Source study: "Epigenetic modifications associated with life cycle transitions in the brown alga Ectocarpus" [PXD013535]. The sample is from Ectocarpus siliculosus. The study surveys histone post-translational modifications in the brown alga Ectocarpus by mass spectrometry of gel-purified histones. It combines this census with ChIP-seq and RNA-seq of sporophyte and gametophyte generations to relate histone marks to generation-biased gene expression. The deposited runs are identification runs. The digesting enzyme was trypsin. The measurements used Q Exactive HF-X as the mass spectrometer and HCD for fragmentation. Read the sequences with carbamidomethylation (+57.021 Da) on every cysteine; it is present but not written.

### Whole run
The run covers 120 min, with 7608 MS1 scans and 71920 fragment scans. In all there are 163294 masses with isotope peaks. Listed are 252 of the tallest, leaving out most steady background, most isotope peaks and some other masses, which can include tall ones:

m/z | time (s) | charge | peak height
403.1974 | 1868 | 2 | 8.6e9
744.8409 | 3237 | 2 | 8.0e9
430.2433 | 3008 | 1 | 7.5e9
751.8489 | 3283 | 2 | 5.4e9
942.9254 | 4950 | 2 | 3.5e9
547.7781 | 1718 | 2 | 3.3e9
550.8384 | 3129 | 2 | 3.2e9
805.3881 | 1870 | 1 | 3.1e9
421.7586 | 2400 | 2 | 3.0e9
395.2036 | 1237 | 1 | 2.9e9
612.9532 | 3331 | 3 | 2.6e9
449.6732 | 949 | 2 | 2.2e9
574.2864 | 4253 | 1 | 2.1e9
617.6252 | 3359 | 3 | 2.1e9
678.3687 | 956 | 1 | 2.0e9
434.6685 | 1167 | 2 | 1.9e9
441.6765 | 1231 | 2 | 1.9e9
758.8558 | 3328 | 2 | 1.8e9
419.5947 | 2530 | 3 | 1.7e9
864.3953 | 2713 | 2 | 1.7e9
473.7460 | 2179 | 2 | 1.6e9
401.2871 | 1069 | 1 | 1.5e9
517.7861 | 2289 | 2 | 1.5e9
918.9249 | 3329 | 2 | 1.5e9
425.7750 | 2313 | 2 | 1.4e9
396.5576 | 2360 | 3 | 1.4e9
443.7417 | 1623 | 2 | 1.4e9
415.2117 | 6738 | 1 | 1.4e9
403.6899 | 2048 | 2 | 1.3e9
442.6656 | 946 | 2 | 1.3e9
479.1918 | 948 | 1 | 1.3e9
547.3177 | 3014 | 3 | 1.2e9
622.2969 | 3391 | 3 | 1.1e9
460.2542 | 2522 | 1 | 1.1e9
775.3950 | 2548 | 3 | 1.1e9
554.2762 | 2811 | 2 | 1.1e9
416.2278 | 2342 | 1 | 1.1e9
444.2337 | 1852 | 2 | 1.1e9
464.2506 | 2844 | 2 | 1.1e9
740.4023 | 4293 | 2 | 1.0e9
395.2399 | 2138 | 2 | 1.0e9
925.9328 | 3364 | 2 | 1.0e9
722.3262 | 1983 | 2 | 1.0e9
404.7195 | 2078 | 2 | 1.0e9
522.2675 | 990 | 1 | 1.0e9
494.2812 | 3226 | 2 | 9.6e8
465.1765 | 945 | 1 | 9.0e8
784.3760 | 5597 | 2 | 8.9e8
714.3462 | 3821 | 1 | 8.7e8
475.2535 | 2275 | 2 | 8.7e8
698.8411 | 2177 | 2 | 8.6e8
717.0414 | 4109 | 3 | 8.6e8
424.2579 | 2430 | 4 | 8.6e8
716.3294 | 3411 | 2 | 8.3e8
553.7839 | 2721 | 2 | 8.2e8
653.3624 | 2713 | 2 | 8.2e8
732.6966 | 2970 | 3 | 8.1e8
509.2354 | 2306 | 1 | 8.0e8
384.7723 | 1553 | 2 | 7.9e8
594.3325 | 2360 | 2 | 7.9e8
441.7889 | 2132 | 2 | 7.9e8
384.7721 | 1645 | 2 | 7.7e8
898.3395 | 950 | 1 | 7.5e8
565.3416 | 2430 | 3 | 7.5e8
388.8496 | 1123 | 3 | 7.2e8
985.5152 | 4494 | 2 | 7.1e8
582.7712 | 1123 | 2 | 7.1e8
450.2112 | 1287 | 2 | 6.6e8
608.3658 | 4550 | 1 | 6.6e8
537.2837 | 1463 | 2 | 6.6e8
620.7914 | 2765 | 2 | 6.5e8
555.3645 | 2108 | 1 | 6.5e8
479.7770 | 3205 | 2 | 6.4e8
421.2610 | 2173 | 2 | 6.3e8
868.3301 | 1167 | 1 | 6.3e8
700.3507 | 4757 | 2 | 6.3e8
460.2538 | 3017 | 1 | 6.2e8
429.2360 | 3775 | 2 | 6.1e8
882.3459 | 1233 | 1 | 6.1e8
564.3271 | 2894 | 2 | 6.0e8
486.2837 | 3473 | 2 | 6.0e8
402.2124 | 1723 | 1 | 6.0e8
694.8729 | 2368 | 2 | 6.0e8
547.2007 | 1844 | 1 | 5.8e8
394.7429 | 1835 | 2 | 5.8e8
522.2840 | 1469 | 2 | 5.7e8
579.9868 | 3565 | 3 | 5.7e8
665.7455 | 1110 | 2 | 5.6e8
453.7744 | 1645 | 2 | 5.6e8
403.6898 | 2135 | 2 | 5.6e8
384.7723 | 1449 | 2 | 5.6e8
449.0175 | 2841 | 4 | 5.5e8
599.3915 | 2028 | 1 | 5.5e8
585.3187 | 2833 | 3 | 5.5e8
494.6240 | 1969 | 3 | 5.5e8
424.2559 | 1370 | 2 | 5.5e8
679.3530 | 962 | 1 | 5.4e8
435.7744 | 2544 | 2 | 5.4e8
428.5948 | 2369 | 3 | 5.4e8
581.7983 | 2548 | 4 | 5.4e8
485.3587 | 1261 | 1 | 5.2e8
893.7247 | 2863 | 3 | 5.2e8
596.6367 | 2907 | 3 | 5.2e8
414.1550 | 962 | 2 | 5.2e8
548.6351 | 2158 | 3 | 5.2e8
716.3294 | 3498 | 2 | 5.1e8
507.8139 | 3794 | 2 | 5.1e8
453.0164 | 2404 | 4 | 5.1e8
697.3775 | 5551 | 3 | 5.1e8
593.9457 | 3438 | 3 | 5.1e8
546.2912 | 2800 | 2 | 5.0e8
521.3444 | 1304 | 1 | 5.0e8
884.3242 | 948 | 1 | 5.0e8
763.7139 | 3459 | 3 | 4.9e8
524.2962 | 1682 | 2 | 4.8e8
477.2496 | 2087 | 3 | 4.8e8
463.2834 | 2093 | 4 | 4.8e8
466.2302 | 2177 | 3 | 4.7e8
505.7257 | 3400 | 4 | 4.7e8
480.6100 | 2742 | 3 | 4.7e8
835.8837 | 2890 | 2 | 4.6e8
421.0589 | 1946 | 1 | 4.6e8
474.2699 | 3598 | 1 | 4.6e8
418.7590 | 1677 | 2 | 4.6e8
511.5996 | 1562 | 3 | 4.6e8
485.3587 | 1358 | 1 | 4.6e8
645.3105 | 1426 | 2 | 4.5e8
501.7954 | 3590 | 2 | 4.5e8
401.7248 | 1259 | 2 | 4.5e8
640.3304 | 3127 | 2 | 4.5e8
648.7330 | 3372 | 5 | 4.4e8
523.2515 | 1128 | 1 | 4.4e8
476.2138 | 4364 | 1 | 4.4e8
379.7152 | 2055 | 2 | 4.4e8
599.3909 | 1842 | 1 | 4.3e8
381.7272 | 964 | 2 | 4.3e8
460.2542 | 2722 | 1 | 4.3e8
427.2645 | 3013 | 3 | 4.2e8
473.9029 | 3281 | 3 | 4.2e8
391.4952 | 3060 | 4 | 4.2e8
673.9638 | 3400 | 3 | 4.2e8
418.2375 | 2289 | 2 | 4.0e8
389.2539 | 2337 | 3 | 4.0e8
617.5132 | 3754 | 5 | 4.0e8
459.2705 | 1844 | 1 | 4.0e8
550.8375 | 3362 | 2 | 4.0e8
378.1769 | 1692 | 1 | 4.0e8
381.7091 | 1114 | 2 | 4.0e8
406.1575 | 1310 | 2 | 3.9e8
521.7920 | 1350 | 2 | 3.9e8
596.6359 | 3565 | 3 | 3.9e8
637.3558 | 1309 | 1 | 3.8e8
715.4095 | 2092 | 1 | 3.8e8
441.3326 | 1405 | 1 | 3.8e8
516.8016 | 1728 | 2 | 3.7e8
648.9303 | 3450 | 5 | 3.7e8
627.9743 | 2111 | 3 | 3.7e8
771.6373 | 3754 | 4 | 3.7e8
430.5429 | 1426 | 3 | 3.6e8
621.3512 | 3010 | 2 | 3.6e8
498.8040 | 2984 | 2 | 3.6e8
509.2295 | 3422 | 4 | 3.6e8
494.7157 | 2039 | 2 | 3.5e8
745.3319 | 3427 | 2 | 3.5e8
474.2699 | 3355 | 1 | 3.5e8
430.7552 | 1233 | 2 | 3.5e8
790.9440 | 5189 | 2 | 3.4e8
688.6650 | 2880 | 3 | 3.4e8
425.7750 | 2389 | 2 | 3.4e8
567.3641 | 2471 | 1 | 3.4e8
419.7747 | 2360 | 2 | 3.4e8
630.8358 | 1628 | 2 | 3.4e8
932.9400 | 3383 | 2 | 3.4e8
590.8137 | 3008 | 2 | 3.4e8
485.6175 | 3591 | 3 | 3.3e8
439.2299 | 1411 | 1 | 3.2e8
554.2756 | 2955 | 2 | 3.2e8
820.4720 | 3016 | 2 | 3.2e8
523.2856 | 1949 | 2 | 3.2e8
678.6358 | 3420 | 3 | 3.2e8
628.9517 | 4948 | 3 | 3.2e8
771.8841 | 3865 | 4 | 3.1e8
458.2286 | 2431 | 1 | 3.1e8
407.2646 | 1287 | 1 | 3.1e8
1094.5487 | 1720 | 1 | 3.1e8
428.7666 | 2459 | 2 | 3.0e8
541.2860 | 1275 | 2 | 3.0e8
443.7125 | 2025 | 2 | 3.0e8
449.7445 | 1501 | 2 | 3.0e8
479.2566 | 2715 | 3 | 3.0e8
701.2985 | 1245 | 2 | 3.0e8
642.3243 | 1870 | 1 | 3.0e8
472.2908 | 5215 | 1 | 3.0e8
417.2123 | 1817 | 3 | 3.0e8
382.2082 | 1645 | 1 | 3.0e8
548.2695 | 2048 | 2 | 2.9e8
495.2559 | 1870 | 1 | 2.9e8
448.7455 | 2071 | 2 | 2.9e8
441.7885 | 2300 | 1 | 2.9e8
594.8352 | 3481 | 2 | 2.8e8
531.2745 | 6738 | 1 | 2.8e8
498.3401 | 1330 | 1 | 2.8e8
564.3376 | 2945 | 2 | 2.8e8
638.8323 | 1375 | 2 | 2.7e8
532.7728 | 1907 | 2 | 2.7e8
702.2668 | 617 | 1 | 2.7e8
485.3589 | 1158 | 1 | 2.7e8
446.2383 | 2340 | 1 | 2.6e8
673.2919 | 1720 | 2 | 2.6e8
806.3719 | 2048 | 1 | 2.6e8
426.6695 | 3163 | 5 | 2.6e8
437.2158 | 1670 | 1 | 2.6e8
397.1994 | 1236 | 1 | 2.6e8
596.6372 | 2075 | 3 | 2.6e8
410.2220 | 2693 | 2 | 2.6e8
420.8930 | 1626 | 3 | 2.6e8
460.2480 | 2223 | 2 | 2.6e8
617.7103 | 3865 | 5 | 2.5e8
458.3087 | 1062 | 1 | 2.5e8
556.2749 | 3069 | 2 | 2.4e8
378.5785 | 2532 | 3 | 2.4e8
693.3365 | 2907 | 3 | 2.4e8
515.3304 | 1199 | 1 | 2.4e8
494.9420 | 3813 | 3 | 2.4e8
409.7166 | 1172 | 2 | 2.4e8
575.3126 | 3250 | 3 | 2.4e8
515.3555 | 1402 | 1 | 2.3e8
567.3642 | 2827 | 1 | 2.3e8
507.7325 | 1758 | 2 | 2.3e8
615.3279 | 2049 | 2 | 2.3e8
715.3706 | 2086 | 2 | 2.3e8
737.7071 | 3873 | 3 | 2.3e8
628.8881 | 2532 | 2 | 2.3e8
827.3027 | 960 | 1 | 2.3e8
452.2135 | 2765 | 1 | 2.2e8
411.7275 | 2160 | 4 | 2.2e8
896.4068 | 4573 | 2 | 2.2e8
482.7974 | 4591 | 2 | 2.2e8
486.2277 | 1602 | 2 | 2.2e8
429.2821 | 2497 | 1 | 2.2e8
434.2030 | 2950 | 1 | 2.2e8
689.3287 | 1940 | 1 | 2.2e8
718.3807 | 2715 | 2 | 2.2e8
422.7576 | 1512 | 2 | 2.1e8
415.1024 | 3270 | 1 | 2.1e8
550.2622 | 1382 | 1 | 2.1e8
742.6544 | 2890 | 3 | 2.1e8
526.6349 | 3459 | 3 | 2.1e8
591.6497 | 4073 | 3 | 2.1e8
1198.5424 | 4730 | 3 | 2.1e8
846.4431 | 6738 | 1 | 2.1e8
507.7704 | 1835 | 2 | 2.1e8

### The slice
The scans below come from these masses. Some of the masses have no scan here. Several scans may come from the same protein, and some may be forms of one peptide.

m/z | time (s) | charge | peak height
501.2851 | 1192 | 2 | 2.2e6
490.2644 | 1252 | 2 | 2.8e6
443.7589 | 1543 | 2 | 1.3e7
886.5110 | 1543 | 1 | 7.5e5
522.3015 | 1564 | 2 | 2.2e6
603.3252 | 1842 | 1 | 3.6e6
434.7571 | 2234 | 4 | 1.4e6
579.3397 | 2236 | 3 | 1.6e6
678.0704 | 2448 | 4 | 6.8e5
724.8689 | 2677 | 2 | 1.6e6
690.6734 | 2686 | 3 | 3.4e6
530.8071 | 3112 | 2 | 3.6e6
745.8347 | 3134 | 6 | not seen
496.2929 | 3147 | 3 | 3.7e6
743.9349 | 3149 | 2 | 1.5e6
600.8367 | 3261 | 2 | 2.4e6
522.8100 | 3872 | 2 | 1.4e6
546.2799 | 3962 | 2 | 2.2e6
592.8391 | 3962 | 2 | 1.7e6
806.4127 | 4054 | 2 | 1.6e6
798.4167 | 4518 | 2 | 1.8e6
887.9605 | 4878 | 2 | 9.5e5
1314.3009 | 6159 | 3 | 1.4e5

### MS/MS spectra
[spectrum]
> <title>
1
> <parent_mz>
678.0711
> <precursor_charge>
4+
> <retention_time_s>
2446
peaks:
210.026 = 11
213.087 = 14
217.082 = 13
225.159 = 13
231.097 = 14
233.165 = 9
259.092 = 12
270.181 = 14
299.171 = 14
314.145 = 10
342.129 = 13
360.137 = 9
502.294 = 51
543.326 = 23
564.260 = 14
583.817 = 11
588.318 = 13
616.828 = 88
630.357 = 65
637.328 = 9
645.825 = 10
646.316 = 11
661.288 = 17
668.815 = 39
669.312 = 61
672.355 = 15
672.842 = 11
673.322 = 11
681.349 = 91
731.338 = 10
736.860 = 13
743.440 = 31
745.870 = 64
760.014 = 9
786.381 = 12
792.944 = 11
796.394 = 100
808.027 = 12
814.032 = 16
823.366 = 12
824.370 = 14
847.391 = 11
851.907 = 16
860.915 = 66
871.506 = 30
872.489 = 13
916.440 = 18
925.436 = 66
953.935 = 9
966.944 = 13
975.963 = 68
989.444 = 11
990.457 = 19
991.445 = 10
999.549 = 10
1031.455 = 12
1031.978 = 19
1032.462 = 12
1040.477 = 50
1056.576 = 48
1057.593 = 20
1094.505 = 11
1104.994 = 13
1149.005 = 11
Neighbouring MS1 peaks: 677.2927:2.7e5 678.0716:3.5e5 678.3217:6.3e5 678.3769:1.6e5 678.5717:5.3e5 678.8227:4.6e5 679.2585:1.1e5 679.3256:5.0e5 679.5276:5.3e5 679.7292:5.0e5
Call: GLVGSSEETEETEEGGDGGKRPSFVR, 0.90
Peak labels:
213.087 internal-ET-H2O
217.082 internal-SE
231.097 internal-ET
259.092 internal-EE
270.181 b3
342.129 internal-EET-H2O
360.137 internal-EET
502.294 y9^2+
588.318 y11^2+
616.828 y12^2+
672.842 y13-NH3^2+
681.349 y13^2+
736.860 y14-H2O^2+
745.870 y14^2+
796.394 y15^2+
814.032 y23^3+
851.907 y16-H2O^2+
860.915 y16^2+
916.440 y17-H2O^2+
925.436 y17^2+
975.963 y18^2+
989.444 b10
1031.978 y19-NH3^2+
1040.477 y19^2+
1104.994 y20^2+

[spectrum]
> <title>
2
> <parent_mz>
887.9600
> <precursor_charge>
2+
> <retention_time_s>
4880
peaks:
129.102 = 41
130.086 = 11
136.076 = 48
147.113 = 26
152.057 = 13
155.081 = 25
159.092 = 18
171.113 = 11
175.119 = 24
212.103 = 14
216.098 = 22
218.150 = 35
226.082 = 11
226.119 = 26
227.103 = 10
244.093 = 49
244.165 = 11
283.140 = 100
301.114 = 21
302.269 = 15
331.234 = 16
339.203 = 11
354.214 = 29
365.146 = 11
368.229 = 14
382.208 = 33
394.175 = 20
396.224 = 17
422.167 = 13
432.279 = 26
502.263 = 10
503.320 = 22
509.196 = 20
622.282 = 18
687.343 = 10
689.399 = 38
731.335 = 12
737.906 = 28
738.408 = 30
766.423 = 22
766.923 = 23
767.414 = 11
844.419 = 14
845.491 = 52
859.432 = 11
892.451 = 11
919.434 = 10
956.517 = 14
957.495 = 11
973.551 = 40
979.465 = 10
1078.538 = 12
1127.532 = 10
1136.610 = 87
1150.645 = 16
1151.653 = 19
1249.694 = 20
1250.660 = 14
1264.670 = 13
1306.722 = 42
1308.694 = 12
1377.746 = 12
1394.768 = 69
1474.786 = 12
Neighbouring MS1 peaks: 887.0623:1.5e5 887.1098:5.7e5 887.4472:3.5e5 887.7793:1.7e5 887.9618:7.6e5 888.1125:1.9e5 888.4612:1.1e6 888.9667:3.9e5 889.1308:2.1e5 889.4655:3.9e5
Call: NEGPAGLYQGVWATIAK, 0.99
Peak labels:
129.102 y1-H2O
130.086 y1-NH3
136.076 Imm-Y
147.113 y1
155.081 internal-GP
159.092 Imm-W
171.113 internal-GL
216.098 a2
218.150 y2
226.082 b2-H2O
226.119 internal-GPA
244.093 b2
283.140 internal-GPAG
301.114 b3
331.234 y3
339.203 internal-PAGL
432.279 y4
502.263 internal-PAGLY
503.320 y5
509.196 b6-NH3
622.282 b7-NH3
689.399 y6
737.906 y14^2+
738.408 y14^2+ 13C
766.423 y15^2+
766.923 y15^2+ 13C
845.491 y8
956.517 y9-NH3
973.551 y9
1136.610 y10
1249.694 y11
1306.722 y12
1377.746 y13

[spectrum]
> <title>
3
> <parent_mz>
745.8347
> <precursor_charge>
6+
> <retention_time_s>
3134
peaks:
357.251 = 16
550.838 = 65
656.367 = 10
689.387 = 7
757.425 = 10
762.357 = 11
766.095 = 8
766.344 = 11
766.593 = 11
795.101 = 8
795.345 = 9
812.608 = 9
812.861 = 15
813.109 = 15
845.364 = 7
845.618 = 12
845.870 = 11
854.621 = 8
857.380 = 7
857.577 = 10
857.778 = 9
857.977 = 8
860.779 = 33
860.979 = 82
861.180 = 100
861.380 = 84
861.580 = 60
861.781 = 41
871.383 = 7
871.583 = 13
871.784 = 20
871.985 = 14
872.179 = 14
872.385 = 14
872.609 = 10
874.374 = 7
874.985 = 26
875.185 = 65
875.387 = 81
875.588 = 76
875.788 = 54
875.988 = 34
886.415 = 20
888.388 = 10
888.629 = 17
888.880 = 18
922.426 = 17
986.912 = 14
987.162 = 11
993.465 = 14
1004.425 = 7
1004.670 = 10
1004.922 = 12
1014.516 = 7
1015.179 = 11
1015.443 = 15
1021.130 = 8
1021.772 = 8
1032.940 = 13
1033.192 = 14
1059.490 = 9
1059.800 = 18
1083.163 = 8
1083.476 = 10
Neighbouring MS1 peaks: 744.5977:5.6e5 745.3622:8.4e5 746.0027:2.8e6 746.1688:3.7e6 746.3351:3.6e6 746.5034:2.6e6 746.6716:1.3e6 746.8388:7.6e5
Call: no peptide assigned

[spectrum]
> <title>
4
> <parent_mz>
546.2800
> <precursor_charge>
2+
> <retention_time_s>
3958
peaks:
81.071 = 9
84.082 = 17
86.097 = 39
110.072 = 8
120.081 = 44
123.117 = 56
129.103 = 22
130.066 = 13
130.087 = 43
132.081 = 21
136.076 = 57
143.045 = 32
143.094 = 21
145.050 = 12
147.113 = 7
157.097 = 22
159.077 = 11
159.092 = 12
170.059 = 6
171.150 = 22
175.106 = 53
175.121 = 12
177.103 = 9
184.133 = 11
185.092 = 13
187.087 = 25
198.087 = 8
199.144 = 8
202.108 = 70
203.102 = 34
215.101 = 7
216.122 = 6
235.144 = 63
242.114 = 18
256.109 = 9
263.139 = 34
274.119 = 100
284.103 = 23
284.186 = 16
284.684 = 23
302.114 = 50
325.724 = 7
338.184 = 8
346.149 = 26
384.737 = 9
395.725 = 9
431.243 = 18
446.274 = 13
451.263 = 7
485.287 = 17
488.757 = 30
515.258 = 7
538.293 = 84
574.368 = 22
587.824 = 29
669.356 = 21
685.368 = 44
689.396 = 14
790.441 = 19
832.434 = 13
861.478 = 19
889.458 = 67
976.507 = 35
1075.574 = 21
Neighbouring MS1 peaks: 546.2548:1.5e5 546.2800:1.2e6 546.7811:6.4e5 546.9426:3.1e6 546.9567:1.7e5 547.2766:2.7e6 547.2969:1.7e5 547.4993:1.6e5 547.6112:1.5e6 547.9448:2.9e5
Call: TTGFFSLYR, 0.99
Peak labels:
86.097 Imm-L/I
120.081 Imm-F
136.076 Imm-Y
175.106 a2
175.121 y1
185.092 b2-H2O
203.102 b2
242.114 b3-H2O
338.184 y2
451.263 y3
538.293 y4
685.368 y5
832.434 y6
889.458 y7
Looks chimeric with: DWYVVDATDKTLGR (3+, m/z 546.94): b2 302.114, y4 446.274, y5 574.368, y6 689.396, y7 790.441, y8 861.478, y9 976.507, y10 1075.574

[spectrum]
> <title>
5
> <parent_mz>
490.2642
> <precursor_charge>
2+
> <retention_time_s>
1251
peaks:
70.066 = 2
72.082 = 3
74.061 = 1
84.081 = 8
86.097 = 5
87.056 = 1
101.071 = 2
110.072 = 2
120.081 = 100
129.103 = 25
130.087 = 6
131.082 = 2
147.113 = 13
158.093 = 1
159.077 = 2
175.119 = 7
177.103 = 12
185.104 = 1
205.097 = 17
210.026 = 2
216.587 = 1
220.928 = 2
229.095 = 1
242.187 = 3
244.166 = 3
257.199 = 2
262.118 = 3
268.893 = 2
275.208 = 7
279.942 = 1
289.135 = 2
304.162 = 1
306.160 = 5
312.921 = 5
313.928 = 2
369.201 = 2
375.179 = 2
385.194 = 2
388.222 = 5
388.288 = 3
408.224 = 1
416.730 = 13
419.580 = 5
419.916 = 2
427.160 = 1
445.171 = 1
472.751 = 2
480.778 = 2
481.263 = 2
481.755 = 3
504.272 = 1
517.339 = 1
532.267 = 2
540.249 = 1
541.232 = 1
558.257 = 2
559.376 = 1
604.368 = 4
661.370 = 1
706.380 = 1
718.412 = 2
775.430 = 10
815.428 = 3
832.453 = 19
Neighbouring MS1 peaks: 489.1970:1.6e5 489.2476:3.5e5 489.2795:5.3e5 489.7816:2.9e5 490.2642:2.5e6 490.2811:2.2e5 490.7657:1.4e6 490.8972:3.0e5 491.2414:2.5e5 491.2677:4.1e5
Call: FGGNSELKK, 0.99
Peak labels:
84.081 Imm-K-NH3
86.097 Imm-L/I
87.056 Imm-N
120.081 Imm-F
129.103 y1-H2O
130.087 y1-NH3
147.113 y1
177.103 a2
205.097 b2
229.095 internal-GGN
242.187 internal-LK
257.199 y2-H2O
262.118 b3
275.208 y2
388.222 y7^2+
388.288 y3
416.730 y8^2+
481.263 precursor-H2O^2+
481.755 precursor-NH3^2+
517.339 y4
604.368 y5
718.412 y6
775.430 y7
815.428 y8-NH3
832.453 y8

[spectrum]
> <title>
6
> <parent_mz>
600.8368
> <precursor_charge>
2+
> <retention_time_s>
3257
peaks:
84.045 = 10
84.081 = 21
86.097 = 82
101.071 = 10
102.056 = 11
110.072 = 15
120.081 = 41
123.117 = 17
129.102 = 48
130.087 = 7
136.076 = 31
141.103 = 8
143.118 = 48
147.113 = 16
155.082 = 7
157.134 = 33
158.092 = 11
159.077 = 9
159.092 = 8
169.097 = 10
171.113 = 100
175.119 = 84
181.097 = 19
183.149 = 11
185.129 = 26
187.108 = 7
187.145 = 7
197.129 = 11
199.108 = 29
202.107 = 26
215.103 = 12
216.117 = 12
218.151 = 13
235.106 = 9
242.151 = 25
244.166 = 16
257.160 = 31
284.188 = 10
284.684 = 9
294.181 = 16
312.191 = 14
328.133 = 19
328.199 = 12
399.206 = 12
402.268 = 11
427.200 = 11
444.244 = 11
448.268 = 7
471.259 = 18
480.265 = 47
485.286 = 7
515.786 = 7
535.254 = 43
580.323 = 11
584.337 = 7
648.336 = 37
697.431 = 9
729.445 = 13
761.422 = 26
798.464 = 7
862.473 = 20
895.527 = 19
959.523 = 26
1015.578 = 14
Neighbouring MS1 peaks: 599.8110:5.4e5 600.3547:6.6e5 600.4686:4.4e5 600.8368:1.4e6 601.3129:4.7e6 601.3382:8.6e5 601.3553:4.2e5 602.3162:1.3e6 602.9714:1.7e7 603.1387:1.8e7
Call: GLAPTLLGSM(ox)PK, 0.99
Peak labels:
84.081 Imm-K-NH3
86.097 Imm-L/I
129.102 y1-H2O
130.087 y1-NH3
143.118 a2
147.113 y1
171.113 b2
242.151 b3
244.166 y2
294.181 internal-PTL-H2O
312.191 internal-PTL
448.268 y9-CH4SO^2+
471.259 y9-H2O^2+
480.265 y9^2+
515.786 y10^2+
535.254 y5
584.337 y6-CH4SO
648.336 y6
761.422 y7
862.473 y8
895.527 y9-CH4SO
959.523 y9

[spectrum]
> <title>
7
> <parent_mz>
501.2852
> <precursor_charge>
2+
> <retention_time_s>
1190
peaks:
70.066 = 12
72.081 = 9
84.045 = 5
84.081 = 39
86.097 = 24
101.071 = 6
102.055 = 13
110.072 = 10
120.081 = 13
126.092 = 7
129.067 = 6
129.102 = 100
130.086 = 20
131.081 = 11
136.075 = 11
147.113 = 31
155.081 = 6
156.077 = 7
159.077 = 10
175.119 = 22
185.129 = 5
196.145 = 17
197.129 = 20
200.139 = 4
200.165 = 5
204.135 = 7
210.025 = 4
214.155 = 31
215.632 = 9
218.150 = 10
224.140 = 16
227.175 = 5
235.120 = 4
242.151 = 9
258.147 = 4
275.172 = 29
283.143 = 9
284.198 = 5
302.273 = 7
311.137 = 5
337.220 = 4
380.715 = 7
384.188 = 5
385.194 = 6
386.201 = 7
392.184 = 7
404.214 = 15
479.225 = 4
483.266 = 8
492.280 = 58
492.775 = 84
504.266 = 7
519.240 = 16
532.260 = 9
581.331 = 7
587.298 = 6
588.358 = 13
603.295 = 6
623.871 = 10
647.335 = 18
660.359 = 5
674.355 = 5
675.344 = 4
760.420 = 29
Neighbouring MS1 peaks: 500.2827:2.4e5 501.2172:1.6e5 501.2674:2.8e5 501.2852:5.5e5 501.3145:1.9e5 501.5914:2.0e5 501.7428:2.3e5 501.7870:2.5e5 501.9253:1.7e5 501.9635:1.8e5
Call: QIIKDEGAK, 0.99
Peak labels:
84.045 Imm-E-H2O
84.081 Imm-K-NH3
86.097 Imm-L/I
101.071 a1
102.055 Imm-E
129.067 internal-GA
129.102 y1-H2O
130.086 y1-NH3
147.113 y1
200.139 y2-H2O
214.155 a2
218.150 y2
224.140 b2-H2O
227.175 internal-II
242.151 b2
258.147 y3-NH3
275.172 y3
337.220 b3-H2O
380.715 y7^2+
386.201 y4-H2O
404.214 y4
492.280 precursor-H2O^2+
492.775 precursor-NH3^2+
519.240 y5
581.331 b5-NH3
647.335 y6
760.420 y7

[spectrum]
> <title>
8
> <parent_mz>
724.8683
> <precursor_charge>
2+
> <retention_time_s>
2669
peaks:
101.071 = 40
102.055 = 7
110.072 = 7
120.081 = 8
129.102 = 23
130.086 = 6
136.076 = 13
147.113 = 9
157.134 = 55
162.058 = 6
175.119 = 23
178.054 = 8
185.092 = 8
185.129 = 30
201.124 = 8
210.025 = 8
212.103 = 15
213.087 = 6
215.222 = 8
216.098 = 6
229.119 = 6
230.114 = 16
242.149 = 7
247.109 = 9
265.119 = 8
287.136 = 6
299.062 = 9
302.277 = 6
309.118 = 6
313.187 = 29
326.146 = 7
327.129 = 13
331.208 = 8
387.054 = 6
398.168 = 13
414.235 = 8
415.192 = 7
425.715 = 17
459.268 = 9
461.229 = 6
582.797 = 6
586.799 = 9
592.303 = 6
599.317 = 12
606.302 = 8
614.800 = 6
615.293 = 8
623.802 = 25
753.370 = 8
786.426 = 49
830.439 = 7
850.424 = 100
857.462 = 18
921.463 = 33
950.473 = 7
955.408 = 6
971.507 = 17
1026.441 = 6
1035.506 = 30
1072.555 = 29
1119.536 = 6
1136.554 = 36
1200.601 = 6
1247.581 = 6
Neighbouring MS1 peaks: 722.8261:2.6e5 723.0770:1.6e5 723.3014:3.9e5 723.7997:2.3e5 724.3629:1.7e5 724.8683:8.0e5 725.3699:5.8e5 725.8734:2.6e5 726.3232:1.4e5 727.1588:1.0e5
Call: AIQTNAPFM(ox)QGVR, 0.99
Peak labels:
101.071 Imm-Q
120.081 Imm-F
157.134 a2
175.119 y1
185.129 b2
212.103 internal-QT-H2O
216.098 internal-TN
230.114 internal-QT
242.149 internal-IQ
287.136 internal-TNA
313.187 b3
331.208 y3
414.235 b4
415.192 internal-QTNA
425.715 y7^2+
459.268 y4
461.229 y8^2+
599.317 b6
606.302 y5
623.802 y11-H2O^2+
753.370 y6
786.426 y7-CH4SO
850.424 y7
857.462 y8-CH4SO
921.463 y8
971.507 y9-CH4SO
1035.506 y9
1072.555 y10-CH4SO
1136.554 y10
1247.581 y11-NH3

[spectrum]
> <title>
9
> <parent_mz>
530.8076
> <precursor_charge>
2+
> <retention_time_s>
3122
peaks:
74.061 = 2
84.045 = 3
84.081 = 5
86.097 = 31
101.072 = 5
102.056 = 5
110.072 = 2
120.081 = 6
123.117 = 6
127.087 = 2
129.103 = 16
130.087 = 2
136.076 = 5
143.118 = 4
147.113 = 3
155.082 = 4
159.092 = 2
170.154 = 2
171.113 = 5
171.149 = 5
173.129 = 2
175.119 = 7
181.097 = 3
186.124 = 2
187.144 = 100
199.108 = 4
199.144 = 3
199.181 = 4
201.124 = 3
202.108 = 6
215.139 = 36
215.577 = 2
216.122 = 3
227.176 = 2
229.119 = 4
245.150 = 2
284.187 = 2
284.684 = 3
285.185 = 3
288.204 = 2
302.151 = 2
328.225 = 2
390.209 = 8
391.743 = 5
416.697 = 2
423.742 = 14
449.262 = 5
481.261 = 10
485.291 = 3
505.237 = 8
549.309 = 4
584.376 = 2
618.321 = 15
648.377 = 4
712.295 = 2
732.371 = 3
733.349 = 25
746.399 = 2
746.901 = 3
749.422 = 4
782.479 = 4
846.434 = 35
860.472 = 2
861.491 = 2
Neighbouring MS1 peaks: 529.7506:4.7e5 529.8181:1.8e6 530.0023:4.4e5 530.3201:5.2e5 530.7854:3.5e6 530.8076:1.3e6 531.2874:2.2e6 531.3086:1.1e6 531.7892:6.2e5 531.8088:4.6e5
Call: TLPTVAALM(ox)K, 0.99
Peak labels:
74.061 a1
84.081 Imm-K-NH3
86.097 Imm-L/I
129.103 y1-H2O
130.087 y1-NH3
143.118 internal-VA-CO
147.113 y1
171.113 internal-VA
173.129 internal-TV-CO
181.097 internal-PT-H2O
187.144 a2
199.108 internal-PT
201.124 internal-TV
215.139 b2
390.209 y3-NH3
391.743 y8-CH4SO^2+
423.742 y8^2+
549.309 y5
584.376 y6-CH4SO
648.377 y6
749.422 y7
782.479 y8-CH4SO
Looks chimeric with: TLLDIDNTR (2+, m/z 530.79): y1 175.119, b3 328.225, y4 505.237, y5 618.321, y6 733.349, y7 846.434

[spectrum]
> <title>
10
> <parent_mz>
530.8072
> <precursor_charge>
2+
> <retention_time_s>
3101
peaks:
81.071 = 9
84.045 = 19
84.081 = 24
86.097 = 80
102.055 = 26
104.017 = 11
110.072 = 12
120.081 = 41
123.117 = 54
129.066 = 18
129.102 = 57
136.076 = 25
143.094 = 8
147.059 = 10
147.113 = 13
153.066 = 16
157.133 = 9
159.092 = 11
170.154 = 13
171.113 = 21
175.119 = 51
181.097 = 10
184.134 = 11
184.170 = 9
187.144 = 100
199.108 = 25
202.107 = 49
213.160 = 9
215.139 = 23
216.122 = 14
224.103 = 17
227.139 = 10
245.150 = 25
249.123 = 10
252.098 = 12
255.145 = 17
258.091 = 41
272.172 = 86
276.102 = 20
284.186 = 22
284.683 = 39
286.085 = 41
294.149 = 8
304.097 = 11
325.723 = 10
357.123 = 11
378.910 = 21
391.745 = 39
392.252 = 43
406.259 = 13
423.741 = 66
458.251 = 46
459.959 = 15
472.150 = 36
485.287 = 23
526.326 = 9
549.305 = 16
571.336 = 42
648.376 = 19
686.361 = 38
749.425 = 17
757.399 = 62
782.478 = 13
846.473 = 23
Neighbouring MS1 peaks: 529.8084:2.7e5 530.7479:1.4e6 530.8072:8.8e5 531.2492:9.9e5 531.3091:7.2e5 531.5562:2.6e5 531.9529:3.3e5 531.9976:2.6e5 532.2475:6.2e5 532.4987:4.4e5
The same precursor as scan 9 and at about the same time. Shared peaks include scan 9's b2, y1, y5, y6, y7 and y8^2+.
Call: TLPTVAALM(ox)K, 0.99
Peak labels:
84.081 Imm-K-NH3
86.097 Imm-L/I
129.102 y1-H2O
147.113 y1
187.144 a2
215.139 b2
294.149 y2
391.745 y8-CH4SO^2+
423.741 y8^2+
549.305 y5
648.376 y6
749.425 y7
782.478 y8-CH4SO
846.473 y8

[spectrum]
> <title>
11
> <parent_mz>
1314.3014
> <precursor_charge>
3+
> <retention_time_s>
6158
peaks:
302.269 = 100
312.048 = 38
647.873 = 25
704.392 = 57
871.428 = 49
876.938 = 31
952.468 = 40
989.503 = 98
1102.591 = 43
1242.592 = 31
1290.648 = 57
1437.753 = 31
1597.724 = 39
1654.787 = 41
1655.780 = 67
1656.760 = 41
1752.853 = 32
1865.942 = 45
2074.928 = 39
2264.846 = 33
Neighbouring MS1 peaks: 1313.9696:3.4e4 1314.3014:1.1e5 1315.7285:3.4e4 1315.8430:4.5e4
Call: GIVSDDGARPLSDIENLLGGM(ox)SAGCFSTLGNNPFDVVK as its M+2 isotope, 0.60
Peak labels:
704.392 y6
871.428 b9
876.938 b17^2+
989.503 y9
1102.591 y10
1242.592 b25-H2O^2+
1290.648 y12
1437.753 y13
1654.787 y15
1655.780 y15 13C
1752.853 b17
1865.942 b18

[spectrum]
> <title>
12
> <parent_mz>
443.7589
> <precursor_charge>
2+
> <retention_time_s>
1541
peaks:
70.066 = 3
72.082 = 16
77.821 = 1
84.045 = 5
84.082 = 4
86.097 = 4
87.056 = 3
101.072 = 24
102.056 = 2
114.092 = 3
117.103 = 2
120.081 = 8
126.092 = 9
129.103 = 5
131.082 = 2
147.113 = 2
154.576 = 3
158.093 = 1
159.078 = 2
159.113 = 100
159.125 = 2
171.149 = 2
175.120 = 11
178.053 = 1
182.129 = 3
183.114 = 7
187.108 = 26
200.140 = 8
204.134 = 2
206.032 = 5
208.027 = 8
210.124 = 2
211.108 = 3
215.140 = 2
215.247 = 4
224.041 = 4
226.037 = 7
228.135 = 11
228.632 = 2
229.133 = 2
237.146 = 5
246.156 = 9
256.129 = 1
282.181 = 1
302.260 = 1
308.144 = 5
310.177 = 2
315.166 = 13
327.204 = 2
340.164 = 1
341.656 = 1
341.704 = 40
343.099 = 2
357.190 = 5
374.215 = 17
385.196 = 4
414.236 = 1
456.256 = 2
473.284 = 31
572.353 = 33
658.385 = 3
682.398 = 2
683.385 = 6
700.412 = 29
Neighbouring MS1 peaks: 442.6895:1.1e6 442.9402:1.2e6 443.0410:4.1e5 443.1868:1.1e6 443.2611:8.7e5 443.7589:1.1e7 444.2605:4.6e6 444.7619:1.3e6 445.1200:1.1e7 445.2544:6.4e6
Call: SVQVVQAR, 0.99
Peak labels:
72.082 Imm-V
84.045 Imm-Q-NH3
101.072 Imm-Q
158.093 y1-NH3
159.113 a2
175.120 y1
187.108 b2
200.140 internal-VQ-CO
228.135 internal-VQ
228.632 y4-NH3^2+
229.133 y2-NH3
237.146 y4^2+
246.156 y2
315.166 b3
327.204 internal-VQV
357.190 y3-NH3
374.215 y3
414.236 b4
456.256 y4-NH3
473.284 y4
572.353 y5
683.385 y6-NH3
700.412 y6

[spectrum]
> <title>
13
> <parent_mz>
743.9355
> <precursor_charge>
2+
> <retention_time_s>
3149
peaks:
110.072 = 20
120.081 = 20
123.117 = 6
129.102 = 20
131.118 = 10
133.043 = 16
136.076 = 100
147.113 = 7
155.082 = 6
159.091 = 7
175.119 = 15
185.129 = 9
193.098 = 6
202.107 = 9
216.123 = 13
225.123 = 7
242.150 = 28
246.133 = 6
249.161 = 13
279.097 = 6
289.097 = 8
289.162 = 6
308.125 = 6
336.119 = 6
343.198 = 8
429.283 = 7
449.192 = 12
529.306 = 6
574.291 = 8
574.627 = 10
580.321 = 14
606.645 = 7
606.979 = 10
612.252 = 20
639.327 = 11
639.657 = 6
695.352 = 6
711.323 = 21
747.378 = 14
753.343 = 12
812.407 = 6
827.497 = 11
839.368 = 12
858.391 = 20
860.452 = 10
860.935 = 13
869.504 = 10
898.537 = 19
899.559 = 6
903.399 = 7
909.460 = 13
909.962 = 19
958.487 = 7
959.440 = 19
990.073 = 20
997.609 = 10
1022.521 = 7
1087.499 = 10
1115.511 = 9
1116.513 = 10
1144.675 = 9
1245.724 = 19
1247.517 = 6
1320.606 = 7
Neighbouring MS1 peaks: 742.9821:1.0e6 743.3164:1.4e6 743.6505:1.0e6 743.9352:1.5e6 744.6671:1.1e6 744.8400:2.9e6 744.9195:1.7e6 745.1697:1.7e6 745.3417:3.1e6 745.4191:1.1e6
Call: IQTFVAGIVEGPKK, 0.99
Peak labels:
120.081 Imm-F
129.102 y1-H2O
147.113 y1
225.123 b2-NH3
242.150 b2
343.198 b3
429.283 y4
827.497 y8
898.537 y9
997.609 y10
1144.675 y11
1245.724 y12

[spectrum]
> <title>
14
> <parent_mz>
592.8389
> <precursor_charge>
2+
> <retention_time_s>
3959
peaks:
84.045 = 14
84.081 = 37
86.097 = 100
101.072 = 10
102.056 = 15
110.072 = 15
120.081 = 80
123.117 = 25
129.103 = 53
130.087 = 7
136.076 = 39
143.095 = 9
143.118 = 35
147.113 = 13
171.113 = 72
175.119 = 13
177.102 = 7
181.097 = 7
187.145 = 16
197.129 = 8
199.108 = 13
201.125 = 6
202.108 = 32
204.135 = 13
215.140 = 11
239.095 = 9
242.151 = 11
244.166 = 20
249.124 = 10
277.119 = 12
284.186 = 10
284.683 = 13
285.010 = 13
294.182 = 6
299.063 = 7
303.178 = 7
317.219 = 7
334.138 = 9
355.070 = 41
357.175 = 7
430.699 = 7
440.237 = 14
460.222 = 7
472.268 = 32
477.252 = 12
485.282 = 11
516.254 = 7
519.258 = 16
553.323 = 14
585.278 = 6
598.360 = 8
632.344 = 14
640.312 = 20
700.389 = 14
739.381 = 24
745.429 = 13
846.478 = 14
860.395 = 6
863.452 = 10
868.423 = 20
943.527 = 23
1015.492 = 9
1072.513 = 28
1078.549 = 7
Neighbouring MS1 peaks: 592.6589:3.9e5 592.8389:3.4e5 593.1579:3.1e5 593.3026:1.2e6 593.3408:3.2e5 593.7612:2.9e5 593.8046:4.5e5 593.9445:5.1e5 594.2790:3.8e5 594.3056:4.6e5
Relative to scan 6, this peptide measures about 16.00 Da lighter. Recurring here: that scan's b2, b3, y1 and y2. Shifted by that mass: that scan's y5 to 519.258, y6 to 632.344, y7 to 745.429, y8 to 846.478, y9 to 943.527.
Call: GLAPTLLGSMPK, 0.99
Peak labels:
84.081 Imm-K-NH3
86.097 Imm-L/I
129.103 y1-H2O
130.087 y1-NH3
143.118 a2
147.113 y1
171.113 b2
242.151 b3
244.166 y2
472.268 y9^2+
519.258 y5
632.344 y6
745.429 y7
846.478 y8
943.527 y9
Looks chimeric with: IGFEVYCIGK (2+, m/z 593.30): y2 204.135, y3 317.219, y4 477.252, y5 640.312, y6 739.381, y7 868.423, y8 1015.492, y9 1072.513

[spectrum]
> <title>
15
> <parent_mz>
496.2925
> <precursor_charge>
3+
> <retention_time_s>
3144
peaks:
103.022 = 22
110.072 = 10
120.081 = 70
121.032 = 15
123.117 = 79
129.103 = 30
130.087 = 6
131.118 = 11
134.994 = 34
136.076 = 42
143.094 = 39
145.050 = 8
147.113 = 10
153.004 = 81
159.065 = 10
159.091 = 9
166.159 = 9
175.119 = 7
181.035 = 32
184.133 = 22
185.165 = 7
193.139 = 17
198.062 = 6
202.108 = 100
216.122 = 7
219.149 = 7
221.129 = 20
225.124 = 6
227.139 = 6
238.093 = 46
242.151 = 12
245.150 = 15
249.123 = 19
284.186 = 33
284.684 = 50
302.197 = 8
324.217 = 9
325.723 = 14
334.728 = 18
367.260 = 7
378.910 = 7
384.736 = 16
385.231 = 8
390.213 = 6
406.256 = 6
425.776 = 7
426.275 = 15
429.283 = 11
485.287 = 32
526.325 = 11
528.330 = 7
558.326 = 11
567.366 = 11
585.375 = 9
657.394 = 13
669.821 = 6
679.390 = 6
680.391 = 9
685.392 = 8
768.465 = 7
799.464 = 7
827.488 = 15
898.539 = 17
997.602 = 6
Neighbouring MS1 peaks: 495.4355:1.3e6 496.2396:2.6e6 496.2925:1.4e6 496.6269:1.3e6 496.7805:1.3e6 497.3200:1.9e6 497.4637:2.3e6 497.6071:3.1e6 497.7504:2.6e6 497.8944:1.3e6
Same neutral mass as scan 13, in a different charge state and at about the same time. Shared peaks include that scan's b2, y1, y4, y9 and y10.
Call: IQTFVAGIVEGPKK, 0.90
Peak labels:
120.081 Imm-F
129.103 y1-H2O
130.087 y1-NH3
147.113 y1
225.124 b2-NH3
242.151 b2
429.283 y4
558.326 y5
657.394 y6
898.539 y9
997.602 y10

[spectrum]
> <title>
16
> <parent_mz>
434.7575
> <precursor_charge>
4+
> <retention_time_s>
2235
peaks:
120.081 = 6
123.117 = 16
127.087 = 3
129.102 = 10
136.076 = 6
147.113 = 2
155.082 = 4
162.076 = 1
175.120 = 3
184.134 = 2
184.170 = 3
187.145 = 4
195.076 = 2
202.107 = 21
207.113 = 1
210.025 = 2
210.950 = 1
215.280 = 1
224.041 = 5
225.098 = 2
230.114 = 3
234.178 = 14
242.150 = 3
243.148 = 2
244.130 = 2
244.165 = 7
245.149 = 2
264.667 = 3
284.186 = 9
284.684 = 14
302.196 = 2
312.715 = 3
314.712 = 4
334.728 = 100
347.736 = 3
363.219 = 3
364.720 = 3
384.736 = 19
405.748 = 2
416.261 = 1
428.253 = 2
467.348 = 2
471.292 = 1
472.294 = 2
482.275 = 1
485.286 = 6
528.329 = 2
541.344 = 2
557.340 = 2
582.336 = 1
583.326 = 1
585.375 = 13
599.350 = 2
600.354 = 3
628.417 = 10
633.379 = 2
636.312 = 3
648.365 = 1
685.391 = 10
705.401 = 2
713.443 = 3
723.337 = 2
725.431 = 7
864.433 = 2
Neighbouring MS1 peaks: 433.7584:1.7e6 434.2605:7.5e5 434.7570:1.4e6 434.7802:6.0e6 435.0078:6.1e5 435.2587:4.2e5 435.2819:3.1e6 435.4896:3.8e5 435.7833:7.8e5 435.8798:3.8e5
Call: TQLQLADKLPAGQKPK, 0.90
Peak labels:
129.102 y1-H2O
147.113 y1
230.114 b2
242.150 y4-NH3^2+
244.165 y2
363.219 y7^2+
557.340 y5
633.379 y12^2+
725.431 y7

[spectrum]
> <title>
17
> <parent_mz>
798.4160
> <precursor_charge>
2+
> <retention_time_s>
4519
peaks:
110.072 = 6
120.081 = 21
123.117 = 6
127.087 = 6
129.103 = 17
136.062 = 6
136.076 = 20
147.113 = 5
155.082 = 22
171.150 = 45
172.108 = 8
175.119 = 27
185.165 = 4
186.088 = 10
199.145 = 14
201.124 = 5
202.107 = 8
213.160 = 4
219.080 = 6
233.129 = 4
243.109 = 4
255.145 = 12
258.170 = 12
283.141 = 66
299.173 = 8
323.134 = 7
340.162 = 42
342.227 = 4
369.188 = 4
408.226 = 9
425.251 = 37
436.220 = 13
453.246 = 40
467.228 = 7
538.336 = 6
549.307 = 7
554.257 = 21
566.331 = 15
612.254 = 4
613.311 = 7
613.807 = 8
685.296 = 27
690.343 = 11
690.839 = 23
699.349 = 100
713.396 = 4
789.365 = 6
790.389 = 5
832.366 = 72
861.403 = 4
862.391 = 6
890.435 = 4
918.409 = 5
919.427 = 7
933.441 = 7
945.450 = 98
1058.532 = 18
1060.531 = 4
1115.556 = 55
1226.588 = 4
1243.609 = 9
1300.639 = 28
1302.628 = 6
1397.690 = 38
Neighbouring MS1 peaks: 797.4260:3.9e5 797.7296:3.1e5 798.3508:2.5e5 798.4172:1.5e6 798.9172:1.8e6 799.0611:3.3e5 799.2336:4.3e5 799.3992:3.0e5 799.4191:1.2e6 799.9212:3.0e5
Call: VVPGQGIIFMSYER, 0.99
Peak labels:
120.081 Imm-F
127.087 internal-PG-CO
136.076 Imm-Y
155.082 internal-PG
171.150 a2
175.119 y1
186.088 internal-GQ
199.145 b2
219.080 internal-MS
243.109 internal-GQG
283.141 internal-PGQ
299.173 internal-QGI
340.162 internal-PGQG
453.246 internal-PGQGI
467.228 y3
554.257 y4
566.331 internal-PGQGII
613.311 y10-H2O^2+
685.296 y5
690.343 y12-H2O^2+
690.839 y12-NH3^2+
699.349 y12^2+
832.366 y6
945.450 y7
1058.532 y8
1115.556 y9
1226.588 y10-NH3
1243.609 y10
1300.639 y11
1397.690 y12

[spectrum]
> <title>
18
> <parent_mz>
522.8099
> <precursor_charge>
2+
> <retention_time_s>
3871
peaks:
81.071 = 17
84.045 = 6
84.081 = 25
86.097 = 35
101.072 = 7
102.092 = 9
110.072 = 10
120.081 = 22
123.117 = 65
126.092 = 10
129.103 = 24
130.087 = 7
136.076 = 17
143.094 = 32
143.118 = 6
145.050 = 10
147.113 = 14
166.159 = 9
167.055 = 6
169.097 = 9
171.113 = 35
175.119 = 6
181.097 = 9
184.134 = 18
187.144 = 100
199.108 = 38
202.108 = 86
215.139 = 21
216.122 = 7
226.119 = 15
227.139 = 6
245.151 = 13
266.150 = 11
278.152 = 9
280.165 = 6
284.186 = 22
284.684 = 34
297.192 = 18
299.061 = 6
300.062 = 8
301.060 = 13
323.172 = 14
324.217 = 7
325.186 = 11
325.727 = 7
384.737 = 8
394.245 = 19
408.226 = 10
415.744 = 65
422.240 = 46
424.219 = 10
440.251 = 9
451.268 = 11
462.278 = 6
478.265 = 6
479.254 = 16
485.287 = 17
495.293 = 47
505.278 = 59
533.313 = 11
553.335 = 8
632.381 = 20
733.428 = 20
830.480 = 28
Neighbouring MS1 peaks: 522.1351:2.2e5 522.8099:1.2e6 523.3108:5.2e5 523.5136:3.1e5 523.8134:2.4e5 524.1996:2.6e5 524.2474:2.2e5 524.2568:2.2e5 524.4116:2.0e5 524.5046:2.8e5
Relative to scan 10, this peptide measures about 15.99 Da lighter. Shared peaks include scan 10's b2 and y1. Moved by the same mass: scan 10's y2 to 278.152, y5 to 533.313, y6 to 632.381, y7 to 733.428, y8 to 830.480.
Call: TLPTVAALMK, 0.99
Peak labels:
84.081 Imm-K-NH3
86.097 Imm-L/I
129.103 y1-H2O
130.087 y1-NH3
147.113 y1
187.144 a2
215.139 b2
278.152 y2
415.744 y8^2+
440.251 internal-PTVAA
462.278 y4
533.313 y5
553.335 internal-PTVAAL
632.381 y6
733.428 y7
830.480 y8

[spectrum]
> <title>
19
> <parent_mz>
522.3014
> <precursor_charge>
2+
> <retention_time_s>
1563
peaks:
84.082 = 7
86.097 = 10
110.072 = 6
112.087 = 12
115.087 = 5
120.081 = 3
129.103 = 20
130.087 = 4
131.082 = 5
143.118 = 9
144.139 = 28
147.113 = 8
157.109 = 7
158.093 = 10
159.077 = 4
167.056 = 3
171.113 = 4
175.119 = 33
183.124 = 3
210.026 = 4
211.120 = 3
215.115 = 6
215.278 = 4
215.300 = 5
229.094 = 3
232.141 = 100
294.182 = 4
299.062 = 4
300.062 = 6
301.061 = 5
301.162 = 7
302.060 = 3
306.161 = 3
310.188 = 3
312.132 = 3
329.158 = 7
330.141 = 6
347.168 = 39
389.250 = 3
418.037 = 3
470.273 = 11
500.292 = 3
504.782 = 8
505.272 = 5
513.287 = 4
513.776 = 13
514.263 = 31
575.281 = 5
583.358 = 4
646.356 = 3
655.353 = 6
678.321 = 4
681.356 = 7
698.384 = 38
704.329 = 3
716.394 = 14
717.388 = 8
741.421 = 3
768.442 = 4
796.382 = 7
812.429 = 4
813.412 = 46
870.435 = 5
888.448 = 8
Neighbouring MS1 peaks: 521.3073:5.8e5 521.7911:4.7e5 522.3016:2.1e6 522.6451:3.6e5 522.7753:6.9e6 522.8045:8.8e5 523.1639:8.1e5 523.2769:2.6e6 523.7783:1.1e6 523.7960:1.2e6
Call: GLRAGAELTR, 0.99
Peak labels:
86.097 Imm-L/I
112.087 Imm-R-NH3
143.118 a2
157.109 y1-H2O
158.093 y1-NH3
171.113 b2
175.119 y1
310.188 b3-NH3
389.250 y3
500.292 y4-H2O
513.287 precursor-H2O^2+
646.356 y6
655.353 b7
717.388 y7
768.442 b8

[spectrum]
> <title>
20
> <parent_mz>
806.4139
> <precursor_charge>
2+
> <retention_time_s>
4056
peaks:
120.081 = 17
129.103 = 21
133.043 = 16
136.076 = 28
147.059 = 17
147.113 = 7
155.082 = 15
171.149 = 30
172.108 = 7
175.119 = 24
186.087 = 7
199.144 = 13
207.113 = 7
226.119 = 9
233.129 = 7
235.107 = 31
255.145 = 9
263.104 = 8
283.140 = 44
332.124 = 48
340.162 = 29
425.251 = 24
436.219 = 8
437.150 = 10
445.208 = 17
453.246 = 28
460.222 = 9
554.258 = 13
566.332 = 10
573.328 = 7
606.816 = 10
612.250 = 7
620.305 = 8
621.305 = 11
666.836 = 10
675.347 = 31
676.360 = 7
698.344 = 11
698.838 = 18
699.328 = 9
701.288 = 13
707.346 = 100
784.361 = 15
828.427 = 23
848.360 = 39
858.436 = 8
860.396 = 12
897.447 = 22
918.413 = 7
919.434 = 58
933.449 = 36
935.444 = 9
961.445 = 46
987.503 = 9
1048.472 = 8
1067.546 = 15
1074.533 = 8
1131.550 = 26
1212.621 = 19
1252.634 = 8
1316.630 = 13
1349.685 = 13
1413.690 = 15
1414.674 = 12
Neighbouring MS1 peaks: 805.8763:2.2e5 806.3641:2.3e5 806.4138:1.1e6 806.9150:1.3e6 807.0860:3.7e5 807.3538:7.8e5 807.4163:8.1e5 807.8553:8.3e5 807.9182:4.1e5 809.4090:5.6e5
Compared with scan 17, this peptide measures about 16.00 Da heavier. The peaks in common include that scan's b2, y1 and y4. Shifted by that mass: scan 17's y5 to 701.288, y6 to 848.360, y7 to 961.445, y8 to 1074.533, y9 to 1131.550.
Call: VVPGQGIIFM(ox)SYER, 0.99
Peak labels:
120.081 Imm-F
136.076 Imm-Y
171.149 a2
175.119 y1
199.144 b2
283.140 internal-PGQ
340.162 internal-PGQG
453.246 internal-PGQGI
554.258 y4
566.332 internal-PGQGII
621.305 y10-H2O^2+
675.347 y12-CH4SO^2+
698.344 y12-H2O^2+
698.838 y12-NH3^2+
701.288 y5
707.346 y12^2+
784.361 y6-CH4SO
848.360 y6
897.447 y7-CH4SO
961.445 y7
1067.546 y9-CH4SO
1074.533 y8
1131.550 y9
1252.634 y11-CH4SO
1316.630 y11
1349.685 y12-CH4SO
1413.690 y12

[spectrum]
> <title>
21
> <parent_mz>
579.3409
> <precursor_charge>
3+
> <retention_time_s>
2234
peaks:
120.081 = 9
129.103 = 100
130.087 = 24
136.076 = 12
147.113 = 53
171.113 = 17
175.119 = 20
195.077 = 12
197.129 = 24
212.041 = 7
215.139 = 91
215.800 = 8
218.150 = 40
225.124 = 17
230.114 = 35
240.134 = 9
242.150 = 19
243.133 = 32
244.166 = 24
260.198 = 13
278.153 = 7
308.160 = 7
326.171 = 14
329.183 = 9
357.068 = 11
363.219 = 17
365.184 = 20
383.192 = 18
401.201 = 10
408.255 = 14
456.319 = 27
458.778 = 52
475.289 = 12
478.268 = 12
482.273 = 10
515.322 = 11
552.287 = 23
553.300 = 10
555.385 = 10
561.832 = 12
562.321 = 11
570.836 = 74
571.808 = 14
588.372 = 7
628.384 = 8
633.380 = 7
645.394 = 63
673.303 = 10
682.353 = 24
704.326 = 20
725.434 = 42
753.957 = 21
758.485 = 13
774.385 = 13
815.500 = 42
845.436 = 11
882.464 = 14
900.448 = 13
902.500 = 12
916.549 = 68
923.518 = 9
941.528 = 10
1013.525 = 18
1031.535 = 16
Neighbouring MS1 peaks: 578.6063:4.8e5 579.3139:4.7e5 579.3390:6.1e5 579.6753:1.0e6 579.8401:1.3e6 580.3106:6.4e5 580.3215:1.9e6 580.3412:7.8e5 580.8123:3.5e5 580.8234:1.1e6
The same neutral mass as scan 16, in a different charge state and at about the same time. The peaks in common include that scan's b2, y1, y2, y7, y7^2+ and y12^2+.
Call: TQLQLADKLPAGQKPK, 0.90
Peak labels:
129.103 y1-H2O
130.087 y1-NH3
147.113 y1
230.114 b2
242.150 y4-NH3^2+
244.166 y2
326.171 b3-NH3
363.219 y7^2+
628.384 y6
633.380 y12^2+
725.434 y7
753.957 y14^2+

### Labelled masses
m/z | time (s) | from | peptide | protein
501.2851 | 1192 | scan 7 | QIIKDEGAK | Uncharacterized protein (D7G1Z4)
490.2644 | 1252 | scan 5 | FGGNSELKK | Uncharacterized protein (D7G1Z4)
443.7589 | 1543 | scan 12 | SVQVVQAR | Uncharacterized protein (D7FLS4)
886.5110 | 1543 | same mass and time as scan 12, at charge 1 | SVQVVQAR | Uncharacterized protein (D7FLS4)
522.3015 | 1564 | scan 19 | GLRAGAELTR | Uncharacterized protein (D7FLS4)
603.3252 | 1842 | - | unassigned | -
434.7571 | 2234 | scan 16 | TQLQLADKLPAGQKPK | Uncharacterized protein (D7G1Z4)
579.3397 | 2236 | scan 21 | TQLQLADKLPAGQKPK | Uncharacterized protein (D7G1Z4)
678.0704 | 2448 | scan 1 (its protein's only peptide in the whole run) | GLVGSSEETEETEEGGDGGKRPSFVR | Uncharacterized protein (D8LAW7) (rests on one peptide)
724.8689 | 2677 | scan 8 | AIQTNAPFM(ox)QGVR | Uncharacterized protein (D7G1Z4)
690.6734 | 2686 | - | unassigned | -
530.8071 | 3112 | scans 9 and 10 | TLPTVAALM(ox)K | Uncharacterized protein (D7FLS4)
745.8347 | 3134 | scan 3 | unassigned | -
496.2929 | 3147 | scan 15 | IQTFVAGIVEGPKK | Uncharacterized protein (D7G1Z4)
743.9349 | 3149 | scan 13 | IQTFVAGIVEGPKK | Uncharacterized protein (D7G1Z4)
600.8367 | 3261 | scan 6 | GLAPTLLGSM(ox)PK | Uncharacterized protein (D7G1Z4)
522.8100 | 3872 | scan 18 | TLPTVAALMK | Uncharacterized protein (D7FLS4)
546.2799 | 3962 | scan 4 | TTGFFSLYR | Uncharacterized protein (D7G1Z4)
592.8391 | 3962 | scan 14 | GLAPTLLGSMPK | Uncharacterized protein (D7G1Z4)
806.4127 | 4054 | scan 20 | VVPGQGIIFM(ox)SYER | Uncharacterized protein (D7G1Z4)
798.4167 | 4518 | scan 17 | VVPGQGIIFMSYER | Uncharacterized protein (D7G1Z4)
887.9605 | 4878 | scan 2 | NEGPAGLYQGVWATIAK | Uncharacterized protein (D7G1Z4)
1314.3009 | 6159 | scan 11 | GIVSDDGARPLSDIENLLGGM(ox)SAGCFSTLGNNPFDVVK as its M+2 isotope (uncertain) | Uncharacterized protein (D7G1Z4), if the peptide is right

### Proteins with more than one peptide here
- Scans 2, 4, 5, 6, 7, 8, 13, 14, 15, 16, 17, 20 and 21: 9 peptides of Uncharacterized protein (Esi_0046_0111, D7G1Z4). These scans cover residues 34-49, 63-83, 88-96, 137-149, 154-170, 244-252 and 265-292 of its 292 residues. Scan 11 may belong here too.
- Scans 9, 10, 12, 18 and 19: 3 peptides of Uncharacterized protein (Esi_0160_0051, D7FLS4). These scans cover residues 2-11 and 14-31 of its 77 residues.